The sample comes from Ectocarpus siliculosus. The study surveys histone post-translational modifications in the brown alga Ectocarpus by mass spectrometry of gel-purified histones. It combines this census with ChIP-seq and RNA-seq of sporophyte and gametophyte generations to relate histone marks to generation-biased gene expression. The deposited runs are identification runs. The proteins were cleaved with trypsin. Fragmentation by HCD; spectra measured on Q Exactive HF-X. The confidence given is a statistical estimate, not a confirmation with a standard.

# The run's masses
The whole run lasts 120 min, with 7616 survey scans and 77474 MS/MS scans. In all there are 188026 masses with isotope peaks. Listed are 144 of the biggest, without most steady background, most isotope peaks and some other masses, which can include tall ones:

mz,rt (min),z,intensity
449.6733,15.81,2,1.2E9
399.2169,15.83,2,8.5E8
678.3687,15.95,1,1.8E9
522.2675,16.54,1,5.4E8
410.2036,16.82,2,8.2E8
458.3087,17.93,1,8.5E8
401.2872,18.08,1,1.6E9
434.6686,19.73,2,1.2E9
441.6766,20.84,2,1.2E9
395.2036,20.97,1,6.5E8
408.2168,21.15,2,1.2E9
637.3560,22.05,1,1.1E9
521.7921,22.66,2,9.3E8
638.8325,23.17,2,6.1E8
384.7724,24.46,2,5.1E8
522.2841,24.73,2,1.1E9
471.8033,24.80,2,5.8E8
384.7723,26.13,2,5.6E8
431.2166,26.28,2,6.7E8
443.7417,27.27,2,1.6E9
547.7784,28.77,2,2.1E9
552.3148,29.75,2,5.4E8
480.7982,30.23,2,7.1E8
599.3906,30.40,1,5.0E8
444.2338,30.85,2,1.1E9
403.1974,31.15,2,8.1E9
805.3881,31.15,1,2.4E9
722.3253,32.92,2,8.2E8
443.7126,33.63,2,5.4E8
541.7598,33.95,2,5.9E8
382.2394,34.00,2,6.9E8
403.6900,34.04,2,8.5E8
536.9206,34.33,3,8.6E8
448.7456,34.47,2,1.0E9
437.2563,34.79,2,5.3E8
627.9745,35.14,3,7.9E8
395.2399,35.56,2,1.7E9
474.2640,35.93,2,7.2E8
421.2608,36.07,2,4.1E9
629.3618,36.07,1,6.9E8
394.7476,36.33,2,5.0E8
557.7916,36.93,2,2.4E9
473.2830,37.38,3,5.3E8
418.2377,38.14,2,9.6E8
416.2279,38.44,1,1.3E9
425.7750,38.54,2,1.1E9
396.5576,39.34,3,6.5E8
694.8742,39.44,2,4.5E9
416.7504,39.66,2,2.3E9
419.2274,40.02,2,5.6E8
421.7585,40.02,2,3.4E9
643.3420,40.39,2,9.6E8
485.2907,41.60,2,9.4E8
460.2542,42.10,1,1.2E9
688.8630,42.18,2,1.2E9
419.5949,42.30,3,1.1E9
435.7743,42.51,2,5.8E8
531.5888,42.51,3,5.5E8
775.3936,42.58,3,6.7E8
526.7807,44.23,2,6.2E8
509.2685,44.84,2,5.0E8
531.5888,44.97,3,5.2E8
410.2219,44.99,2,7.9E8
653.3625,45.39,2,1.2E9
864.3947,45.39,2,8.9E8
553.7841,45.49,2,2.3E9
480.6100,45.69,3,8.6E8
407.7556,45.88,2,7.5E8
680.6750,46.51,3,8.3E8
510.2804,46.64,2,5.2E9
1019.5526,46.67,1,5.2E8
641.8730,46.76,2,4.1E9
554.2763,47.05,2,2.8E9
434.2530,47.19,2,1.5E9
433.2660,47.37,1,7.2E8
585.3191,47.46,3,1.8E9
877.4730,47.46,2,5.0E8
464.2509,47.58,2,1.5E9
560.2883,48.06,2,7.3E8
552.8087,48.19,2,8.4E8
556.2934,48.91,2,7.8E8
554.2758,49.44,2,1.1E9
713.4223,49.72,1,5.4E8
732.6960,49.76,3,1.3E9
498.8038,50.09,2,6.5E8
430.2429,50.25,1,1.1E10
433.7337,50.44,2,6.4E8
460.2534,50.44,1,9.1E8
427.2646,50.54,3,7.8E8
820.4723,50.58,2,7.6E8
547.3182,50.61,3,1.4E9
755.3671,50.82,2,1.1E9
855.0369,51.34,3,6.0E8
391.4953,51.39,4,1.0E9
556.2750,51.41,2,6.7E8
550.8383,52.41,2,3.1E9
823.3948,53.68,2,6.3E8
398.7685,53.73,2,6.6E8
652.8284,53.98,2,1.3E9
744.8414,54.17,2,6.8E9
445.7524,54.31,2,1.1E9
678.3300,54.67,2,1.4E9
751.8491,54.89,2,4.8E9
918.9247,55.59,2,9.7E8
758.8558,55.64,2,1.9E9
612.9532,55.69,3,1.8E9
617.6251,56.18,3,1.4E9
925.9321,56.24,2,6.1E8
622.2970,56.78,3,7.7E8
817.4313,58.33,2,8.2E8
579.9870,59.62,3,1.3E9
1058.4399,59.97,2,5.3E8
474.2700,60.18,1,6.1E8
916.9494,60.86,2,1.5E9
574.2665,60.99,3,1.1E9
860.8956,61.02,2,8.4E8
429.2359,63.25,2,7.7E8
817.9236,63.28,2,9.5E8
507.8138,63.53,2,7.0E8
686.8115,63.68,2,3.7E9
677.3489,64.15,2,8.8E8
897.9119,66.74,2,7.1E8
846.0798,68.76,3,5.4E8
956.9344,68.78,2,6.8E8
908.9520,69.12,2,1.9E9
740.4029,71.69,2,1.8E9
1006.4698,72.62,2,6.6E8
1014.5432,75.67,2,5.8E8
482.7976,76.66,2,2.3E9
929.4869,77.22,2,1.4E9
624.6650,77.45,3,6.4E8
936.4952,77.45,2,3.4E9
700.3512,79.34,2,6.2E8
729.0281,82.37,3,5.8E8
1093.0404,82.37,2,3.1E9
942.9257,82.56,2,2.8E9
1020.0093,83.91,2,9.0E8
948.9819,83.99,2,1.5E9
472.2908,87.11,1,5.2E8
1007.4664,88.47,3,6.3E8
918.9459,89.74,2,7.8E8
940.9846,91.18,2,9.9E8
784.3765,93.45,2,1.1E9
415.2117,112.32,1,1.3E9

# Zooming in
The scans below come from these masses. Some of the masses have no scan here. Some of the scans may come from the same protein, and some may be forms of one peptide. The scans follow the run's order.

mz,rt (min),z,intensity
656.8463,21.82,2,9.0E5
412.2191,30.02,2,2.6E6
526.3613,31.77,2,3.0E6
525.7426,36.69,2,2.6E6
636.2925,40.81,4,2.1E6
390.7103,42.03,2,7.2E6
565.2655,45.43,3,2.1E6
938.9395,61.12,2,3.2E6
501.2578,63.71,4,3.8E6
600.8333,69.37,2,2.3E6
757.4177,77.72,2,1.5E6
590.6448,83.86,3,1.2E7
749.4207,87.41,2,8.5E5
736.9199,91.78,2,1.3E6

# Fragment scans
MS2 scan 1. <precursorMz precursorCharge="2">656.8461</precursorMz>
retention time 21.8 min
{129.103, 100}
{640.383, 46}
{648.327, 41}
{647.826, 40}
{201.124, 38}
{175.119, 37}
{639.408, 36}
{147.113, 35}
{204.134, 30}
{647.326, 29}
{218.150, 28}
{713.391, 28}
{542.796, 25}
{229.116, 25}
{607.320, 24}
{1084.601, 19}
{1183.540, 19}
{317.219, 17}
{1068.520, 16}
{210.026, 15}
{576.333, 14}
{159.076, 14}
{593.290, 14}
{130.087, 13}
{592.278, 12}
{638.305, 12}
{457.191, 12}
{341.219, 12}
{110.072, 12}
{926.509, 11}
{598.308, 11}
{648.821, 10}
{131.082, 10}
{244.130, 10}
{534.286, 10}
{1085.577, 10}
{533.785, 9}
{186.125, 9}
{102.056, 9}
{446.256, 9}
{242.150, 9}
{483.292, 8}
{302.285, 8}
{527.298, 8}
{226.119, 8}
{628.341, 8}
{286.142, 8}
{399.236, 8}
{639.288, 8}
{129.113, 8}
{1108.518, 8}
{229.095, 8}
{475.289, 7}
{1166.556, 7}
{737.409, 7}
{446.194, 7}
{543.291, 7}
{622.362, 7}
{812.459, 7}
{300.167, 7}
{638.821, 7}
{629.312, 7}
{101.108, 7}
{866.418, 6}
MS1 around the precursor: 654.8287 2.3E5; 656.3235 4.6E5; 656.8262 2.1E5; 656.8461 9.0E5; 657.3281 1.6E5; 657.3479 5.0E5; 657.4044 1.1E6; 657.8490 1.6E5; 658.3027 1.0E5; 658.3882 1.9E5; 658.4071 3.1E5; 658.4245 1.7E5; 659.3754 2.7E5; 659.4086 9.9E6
Peak annotations: {"imm(K)": 101.108, "imm(E)": 102.056, "imm(H)": 110.072, "y1-H2O+": 129.103, "y1-NH3+": 130.087, "y1+": 147.113, "a2+": 201.124, "y2+": 218.150, "b2+": 229.116, "b3+": 286.142, "y3+": 317.219, "y5+": 475.289, "y11-H2O++": 533.785, "y11-NH3++": 534.286, "y11++": 542.796, "y6+": 576.333, "y12-H2O++": 598.308, "y12++": 607.320, "p-NH3++": 648.327, "y7+": 713.391, "y8+": 812.459, "y9+": 926.509}
Putative peptide: VEGTNVHTGTVAK (prob. 0.99)

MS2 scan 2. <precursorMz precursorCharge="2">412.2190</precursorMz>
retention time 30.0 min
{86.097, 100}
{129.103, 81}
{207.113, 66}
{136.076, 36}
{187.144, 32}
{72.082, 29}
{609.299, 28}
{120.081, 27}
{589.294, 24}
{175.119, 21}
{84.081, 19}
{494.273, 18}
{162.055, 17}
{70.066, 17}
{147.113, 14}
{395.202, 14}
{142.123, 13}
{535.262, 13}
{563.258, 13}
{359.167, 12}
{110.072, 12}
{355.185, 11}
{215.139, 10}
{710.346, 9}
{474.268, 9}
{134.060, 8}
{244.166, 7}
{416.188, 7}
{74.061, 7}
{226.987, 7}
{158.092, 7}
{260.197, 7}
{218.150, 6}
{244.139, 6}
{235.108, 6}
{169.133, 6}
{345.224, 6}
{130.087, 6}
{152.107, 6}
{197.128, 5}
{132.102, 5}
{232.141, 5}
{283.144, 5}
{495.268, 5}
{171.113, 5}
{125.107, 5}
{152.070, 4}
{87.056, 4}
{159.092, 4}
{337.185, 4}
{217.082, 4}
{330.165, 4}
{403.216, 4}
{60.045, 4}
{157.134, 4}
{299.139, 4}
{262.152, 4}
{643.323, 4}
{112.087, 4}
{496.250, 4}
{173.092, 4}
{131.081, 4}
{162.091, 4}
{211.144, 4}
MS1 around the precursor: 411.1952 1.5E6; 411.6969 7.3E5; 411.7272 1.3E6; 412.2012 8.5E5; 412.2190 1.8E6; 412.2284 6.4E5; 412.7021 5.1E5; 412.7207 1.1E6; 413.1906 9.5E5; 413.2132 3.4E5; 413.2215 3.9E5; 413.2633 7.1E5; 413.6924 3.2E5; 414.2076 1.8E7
Peak annotations: {"imm(V)": 72.082, "imm(T)": 74.061, "imm(L/I)": 86.097, "imm(R-NH3)": 112.087, "imm(Y)": 136.076, "y1-NH3+": 158.092, "y1+": 175.119, "a2+": 187.144, "b2-H2O+": 197.128, "b2+": 215.139, "y2+": 232.141, "b3+": 330.165, "y3+": 395.202, "p-H2O++": 403.216, "y4+": 494.273, "y5+": 609.299, "y6+": 710.346}
Putative peptide: LTDVYGR (prob. 0.99)

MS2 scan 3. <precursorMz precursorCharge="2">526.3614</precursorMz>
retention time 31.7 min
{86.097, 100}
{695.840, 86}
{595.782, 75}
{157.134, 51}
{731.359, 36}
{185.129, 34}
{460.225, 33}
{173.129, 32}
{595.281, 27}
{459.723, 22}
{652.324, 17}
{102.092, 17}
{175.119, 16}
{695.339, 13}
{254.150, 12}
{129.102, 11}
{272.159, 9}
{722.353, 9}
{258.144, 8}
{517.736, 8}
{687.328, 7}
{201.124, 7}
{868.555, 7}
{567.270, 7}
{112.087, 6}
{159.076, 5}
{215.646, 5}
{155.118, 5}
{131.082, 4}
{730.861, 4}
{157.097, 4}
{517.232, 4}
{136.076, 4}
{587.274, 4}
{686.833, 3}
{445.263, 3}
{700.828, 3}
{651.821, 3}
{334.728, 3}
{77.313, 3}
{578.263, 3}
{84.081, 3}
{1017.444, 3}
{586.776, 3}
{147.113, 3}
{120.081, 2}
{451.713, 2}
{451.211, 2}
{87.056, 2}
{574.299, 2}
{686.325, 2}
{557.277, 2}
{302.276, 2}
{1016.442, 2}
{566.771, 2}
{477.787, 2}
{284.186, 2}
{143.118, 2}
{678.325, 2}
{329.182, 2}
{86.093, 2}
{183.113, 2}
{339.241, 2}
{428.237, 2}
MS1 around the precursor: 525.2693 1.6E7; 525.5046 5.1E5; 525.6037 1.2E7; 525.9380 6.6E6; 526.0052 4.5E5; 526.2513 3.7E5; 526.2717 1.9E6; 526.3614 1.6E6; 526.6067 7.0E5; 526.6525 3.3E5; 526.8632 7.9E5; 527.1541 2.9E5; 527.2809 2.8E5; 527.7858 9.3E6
Peak annotations: -
Putative peptide: unidentified

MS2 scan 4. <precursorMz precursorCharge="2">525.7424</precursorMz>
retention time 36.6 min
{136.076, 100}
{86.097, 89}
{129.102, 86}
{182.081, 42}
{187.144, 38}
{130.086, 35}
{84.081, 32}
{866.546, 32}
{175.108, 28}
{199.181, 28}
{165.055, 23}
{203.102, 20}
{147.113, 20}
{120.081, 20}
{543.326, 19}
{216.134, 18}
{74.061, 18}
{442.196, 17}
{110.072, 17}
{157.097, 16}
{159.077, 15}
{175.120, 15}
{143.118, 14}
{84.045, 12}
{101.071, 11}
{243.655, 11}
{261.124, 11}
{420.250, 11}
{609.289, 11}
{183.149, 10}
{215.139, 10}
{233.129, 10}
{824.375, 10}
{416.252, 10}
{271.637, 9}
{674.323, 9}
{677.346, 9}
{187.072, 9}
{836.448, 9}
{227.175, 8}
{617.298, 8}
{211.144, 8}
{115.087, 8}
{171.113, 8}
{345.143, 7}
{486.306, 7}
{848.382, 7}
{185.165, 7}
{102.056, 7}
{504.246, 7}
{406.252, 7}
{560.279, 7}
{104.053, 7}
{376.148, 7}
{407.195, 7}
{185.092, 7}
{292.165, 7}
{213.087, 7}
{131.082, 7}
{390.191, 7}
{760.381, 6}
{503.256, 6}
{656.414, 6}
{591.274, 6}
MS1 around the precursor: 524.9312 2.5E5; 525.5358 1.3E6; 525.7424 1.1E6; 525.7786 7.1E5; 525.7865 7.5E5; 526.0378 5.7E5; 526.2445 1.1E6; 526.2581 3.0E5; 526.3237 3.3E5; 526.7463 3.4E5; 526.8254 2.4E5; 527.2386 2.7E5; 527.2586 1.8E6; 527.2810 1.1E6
Peak annotations: {"a1+": 74.061, "imm(K-NH3)": 84.081, "imm(Y)": 136.076, "a2+": 175.108, "y1+": 182.081, "b2-H2O+": 185.092, "b2+": 203.102, "y2+": 345.143, "internal DPY": 376.148, "internal YKD": 407.195, "y3+": 442.196, "internal YKDP": 504.246, "b5-H2O+": 591.274, "b5+": 609.289, "y6+": 848.382}
Putative peptide: TTYKDPYY (prob. 0.99)
Likely interfering peptide: RTSGTGGGSDAASKPLLGPITR/4 at m/z 525.54, with y1+ 175.120, y4+ 486.306, b5+ 503.256, y5+ 543.326, b6+ 560.279, b7+ 617.298, b8+ 674.323, y8+ 866.546

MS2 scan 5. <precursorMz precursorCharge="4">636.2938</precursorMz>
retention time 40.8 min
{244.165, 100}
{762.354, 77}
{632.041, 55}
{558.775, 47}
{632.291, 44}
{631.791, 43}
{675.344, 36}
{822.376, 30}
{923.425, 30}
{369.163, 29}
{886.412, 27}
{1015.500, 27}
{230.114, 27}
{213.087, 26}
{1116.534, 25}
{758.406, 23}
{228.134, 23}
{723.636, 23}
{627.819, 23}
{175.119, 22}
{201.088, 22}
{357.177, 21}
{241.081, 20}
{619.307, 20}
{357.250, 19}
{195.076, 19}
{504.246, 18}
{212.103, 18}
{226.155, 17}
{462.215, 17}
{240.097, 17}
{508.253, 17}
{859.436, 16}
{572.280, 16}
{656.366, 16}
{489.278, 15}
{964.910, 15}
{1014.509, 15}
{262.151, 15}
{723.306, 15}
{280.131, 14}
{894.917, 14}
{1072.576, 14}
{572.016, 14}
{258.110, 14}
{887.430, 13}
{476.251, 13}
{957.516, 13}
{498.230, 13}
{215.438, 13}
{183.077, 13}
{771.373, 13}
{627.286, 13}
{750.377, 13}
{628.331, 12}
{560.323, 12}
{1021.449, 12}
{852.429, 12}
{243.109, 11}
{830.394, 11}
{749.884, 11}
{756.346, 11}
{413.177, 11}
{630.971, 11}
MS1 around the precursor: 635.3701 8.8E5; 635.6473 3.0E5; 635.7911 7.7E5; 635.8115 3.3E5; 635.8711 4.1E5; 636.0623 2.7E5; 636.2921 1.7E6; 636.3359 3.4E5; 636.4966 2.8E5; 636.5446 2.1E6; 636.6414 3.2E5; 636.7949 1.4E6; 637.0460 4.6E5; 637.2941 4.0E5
Peak annotations: -
Putative peptide: no reliable match

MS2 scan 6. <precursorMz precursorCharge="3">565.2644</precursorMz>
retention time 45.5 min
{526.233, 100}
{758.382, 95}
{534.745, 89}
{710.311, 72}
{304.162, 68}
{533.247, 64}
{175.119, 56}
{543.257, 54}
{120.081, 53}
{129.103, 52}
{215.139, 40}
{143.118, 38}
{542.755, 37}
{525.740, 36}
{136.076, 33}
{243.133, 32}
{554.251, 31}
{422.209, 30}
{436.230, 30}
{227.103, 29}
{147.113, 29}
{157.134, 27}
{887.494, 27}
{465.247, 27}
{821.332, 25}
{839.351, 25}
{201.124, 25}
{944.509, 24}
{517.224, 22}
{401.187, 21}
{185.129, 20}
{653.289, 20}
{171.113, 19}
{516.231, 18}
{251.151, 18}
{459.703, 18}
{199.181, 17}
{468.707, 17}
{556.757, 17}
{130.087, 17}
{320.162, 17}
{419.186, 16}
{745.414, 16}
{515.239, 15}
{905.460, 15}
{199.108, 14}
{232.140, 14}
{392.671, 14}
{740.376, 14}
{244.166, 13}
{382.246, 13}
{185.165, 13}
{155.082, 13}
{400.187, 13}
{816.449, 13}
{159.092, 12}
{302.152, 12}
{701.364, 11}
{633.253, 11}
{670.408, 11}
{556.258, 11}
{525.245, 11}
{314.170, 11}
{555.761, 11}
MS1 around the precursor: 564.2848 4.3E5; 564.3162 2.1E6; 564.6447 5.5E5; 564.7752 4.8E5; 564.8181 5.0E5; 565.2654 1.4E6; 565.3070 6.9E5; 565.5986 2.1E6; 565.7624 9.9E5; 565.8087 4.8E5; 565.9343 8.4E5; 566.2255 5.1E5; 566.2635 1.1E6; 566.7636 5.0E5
Peak annotations: {"imm(F)": 120.081, "y1+": 175.119, "y2+": 304.162, "b4+": 382.246, "y3+": 419.186, "y8-H2O++": 459.703, "y8++": 468.707, "b12-H2O++": 555.761, "b12-NH3++": 556.258, "internal PEGSFD": 633.253, "y5+": 653.289, "b7+": 701.364, "y6+": 710.311, "b8-H2O+": 740.376, "b8+": 758.382, "y7+": 839.351}
Putative peptide: KGPVFDGGPEGSFDER (prob. 0.99)

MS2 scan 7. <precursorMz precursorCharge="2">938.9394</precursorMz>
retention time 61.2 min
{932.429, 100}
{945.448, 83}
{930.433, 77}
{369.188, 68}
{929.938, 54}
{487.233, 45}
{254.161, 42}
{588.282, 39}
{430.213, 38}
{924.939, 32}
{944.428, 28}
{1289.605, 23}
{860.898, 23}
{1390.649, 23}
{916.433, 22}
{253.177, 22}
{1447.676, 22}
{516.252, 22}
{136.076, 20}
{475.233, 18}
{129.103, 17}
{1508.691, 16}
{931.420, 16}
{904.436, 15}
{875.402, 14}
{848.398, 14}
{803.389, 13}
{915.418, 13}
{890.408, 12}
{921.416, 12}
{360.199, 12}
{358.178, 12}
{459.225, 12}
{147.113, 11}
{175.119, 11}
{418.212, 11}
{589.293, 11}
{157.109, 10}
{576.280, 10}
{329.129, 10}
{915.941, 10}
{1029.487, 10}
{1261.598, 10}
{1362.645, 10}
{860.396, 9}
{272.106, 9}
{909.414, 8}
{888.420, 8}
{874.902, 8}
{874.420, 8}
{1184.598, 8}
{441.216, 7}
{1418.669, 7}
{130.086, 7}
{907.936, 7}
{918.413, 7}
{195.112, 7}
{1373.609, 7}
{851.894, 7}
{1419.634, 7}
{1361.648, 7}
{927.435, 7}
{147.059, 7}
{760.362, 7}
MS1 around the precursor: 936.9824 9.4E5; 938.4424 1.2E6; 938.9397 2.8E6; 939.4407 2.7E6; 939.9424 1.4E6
Peak annotations: -
Putative peptide: unassigned

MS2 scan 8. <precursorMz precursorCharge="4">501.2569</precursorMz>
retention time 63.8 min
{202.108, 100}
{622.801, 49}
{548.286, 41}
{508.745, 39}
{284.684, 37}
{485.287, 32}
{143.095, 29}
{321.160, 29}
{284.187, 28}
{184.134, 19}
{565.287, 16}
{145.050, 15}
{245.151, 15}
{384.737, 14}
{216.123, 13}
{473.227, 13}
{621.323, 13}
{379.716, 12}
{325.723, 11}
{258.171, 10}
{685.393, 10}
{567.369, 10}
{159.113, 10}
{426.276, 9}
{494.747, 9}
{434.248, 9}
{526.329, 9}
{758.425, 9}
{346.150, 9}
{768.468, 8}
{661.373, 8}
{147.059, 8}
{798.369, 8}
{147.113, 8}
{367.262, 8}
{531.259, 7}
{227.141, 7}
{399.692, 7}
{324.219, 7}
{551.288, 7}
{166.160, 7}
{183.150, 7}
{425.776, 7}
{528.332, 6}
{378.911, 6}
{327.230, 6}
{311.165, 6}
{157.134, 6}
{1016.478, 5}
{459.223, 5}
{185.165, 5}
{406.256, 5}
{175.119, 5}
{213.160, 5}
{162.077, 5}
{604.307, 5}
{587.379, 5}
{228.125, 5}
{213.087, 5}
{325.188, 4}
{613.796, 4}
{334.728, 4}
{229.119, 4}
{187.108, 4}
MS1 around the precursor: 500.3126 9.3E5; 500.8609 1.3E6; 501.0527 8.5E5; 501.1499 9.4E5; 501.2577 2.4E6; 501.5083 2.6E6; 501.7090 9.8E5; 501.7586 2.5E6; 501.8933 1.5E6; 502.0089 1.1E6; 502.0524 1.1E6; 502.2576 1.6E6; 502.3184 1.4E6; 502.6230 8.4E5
Peak annotations: -
Putative peptide: none found

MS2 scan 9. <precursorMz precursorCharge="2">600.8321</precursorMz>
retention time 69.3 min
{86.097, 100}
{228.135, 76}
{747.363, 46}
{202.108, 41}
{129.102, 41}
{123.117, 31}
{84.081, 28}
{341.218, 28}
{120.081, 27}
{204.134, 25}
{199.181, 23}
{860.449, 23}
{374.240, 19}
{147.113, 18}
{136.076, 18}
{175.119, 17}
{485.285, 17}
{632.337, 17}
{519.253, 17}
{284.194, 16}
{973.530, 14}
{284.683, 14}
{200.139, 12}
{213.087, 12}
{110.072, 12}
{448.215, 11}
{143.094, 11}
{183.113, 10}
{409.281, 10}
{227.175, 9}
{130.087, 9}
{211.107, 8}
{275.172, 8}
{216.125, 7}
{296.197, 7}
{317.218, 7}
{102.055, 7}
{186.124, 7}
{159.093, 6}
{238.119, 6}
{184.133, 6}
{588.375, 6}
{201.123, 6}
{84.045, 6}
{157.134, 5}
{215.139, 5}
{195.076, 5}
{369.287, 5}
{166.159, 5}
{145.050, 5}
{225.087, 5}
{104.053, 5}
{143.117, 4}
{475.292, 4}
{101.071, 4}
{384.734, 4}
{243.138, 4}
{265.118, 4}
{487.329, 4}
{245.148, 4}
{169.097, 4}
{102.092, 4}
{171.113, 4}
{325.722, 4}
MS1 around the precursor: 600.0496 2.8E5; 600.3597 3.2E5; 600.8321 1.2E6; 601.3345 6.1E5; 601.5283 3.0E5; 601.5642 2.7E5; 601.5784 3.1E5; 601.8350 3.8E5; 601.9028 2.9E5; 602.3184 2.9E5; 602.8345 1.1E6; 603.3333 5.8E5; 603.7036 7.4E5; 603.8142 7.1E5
Peak annotations: {"imm(E-H2O)": 84.045, "imm(L/I)": 86.097, "imm(E)": 102.055, "y1+": 175.119, "a2+": 200.139, "b2-NH3+": 211.107, "b2+": 228.135, "b3+": 341.218, "y4+": 448.215, "y5+": 519.253, "y6+": 632.337, "y7+": 747.363, "y8+": 860.449, "y9+": 973.530}
Putative peptide: LNLIDLAGSER (prob. 0.99)

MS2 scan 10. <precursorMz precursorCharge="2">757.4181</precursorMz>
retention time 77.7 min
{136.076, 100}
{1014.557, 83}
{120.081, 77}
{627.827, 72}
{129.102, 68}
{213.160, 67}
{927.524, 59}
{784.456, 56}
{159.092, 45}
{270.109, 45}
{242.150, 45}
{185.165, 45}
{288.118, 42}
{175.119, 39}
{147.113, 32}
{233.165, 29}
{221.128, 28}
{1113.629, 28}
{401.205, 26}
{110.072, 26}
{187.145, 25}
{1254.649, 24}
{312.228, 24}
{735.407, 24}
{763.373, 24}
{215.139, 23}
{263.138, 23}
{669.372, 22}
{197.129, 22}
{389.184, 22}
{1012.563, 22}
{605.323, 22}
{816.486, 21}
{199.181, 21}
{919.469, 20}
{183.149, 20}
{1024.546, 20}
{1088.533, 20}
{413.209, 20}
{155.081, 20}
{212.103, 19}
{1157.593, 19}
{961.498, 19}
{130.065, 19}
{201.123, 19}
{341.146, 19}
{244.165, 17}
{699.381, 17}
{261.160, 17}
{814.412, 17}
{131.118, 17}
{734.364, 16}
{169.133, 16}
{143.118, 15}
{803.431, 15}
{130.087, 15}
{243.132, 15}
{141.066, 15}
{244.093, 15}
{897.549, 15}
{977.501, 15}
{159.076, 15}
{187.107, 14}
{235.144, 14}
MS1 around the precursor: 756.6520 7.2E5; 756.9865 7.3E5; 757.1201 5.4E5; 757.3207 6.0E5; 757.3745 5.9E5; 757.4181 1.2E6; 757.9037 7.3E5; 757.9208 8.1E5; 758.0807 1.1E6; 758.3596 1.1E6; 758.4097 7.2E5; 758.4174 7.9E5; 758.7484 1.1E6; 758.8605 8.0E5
Peak annotations: {"y1-H2O+": 129.102, "y1-NH3+": 130.087, "y1+": 147.113, "y2-NH3+": 201.123, "b2+": 242.150, "b3+": 389.184, "y8+": 784.456, "y10+": 1012.563}
Putative peptide: IQM(+15.99)LDLPGIIEGAK (prob. 0.90)
Likely interfering peptide: GTELVSPADLLATAR/2 at m/z 757.41, with b2+ 159.076, y1+ 175.119, b3+ 288.118, b4+ 401.205, y9+ 927.524, y10+ 1014.557, y11+ 1113.629

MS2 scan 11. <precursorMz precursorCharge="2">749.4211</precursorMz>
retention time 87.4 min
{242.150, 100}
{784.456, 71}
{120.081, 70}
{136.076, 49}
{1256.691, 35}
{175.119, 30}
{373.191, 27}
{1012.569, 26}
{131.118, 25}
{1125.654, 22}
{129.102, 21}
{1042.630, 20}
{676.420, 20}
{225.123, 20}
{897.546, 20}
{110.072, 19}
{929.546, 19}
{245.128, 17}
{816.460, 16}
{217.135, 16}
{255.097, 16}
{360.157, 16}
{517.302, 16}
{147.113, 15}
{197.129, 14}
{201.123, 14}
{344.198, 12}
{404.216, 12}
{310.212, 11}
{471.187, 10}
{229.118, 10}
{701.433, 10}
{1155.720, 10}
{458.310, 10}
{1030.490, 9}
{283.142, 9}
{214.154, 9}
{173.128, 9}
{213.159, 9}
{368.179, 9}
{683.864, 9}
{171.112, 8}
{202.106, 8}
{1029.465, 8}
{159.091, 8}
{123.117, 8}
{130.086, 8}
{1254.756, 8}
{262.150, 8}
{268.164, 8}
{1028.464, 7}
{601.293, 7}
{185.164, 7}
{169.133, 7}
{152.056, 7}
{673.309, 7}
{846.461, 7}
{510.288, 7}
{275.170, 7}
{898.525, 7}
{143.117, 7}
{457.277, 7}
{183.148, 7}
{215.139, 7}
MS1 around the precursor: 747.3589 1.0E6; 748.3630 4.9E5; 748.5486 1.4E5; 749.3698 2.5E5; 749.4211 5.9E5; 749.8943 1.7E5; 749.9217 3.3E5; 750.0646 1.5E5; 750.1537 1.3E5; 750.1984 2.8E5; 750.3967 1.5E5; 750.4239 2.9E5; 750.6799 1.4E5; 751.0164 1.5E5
Relative to scan 10, the neutral mass is about 15.99 Da lighter. Recurring here: that scan's b2+, y1+, y8+ and y10+. Shifted by that mass: that scan's b3+ to 373.191.
Peak annotations: {"y1-H2O+": 129.102, "y1-NH3+": 130.086, "y1+": 147.113, "y2-NH3+": 201.123, "a2+": 214.154, "b2-NH3+": 225.123, "b2+": 242.150, "internal LPG": 268.164, "y3+": 275.170, "internal MLD": 360.157, "b3+": 373.191, "y4+": 404.216, "y5+": 517.302, "y8+": 784.456, "y9+": 897.546, "y10+": 1012.569, "y11+": 1125.654, "y12+": 1256.691}
Putative peptide: IQMLDLPGIIEGAK (prob. 0.99)

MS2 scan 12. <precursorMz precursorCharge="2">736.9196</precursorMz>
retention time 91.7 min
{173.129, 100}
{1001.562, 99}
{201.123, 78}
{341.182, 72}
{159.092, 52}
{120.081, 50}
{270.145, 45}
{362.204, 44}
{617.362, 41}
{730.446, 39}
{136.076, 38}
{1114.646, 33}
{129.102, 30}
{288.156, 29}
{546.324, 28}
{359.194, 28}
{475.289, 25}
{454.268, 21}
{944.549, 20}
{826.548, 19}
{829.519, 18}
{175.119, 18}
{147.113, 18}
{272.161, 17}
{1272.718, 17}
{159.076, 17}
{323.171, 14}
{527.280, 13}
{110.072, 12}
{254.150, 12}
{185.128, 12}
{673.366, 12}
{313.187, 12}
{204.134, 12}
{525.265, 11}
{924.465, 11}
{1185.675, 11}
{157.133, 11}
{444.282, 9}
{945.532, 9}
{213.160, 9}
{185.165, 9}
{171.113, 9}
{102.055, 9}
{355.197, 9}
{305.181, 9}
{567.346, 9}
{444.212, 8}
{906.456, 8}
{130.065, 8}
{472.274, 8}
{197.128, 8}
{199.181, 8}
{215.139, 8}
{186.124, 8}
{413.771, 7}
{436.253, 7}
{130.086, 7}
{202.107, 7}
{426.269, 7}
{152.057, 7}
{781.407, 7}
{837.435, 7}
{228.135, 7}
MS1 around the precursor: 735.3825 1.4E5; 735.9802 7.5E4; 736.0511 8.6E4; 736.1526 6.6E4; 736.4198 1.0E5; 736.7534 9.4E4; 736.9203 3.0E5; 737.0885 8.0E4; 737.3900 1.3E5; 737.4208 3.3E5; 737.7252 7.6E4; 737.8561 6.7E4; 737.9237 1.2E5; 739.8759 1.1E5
Peak annotations: {"y1-H2O+": 129.102, "y1-NH3+": 130.086, "y1+": 147.113, "internal AL-CO": 157.133, "internal SA": 159.076, "internal LG": 171.113, "a2+": 173.129, "internal AL": 185.128, "internal VI-CO": 185.165, "y2-H2O+": 186.124, "b2+": 201.123, "y2+": 204.134, "internal VI": 213.160, "internal LSA-H2O": 254.150, "b3-H2O+": 270.145, "internal LSA": 272.161, "b3+": 288.156, "y3+": 305.181, "internal AALG": 313.187, "b4-H2O+": 341.182, "b4+": 359.194, "y4+": 362.204, "a5+": 444.282, "b5-H2O+": 454.268, "b5+": 472.274, "y5+": 475.289, "y6+": 546.324, "y7+": 617.362, "y8+": 730.446, "y9+": 829.519, "y10+": 944.549, "y11+": 1001.562, "y12+": 1114.646, "y13+": 1185.675, "y14+": 1272.718}
Putative peptide: SLSALGDVIAALGTGK (prob. 0.99)

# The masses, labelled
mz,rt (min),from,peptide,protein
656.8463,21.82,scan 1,VEGTNVHTGTVAK,Kinesin-like protein (D8LLR6)
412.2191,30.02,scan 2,LTDVYGR,WW domain-containing protein (D8LLG3)
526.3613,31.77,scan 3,no label,-
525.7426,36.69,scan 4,TTYKDPYY,WW domain-containing protein (D8LLG3)
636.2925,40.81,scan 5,no label,-
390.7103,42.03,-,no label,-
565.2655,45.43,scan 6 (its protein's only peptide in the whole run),KGPVFDGGPEGSFDER,Lipoprotein (D8LI59) (rests on one peptide)
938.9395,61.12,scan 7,no label,-
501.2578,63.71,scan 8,no label,-
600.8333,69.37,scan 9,LNLIDLAGSER,Kinesin-like protein (D8LLR6)
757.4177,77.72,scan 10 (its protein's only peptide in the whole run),IQM(+15.99)LDLPGIIEGAK,DRG1 (rests on one peptide)
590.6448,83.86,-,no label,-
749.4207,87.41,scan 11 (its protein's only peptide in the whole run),IQMLDLPGIIEGAK,DRG1 (rests on one peptide)
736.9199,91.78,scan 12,SLSALGDVIAALGTGK,Kinesin-like protein (D8LLR6)

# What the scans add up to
- Scans 1, 9 and 12: 3 peptides of Kinesin-like protein (Esi_0037_0124, D8LLR6). These scans cover residues 766-778, 781-791 and 811-826 of its 983 residues.
- Scans 2 and 4: 2 peptides of WW domain-containing protein (Esi_0036_0151, D8LLG3). These scans cover residues 57-63 and 158-165 of its 165 residues.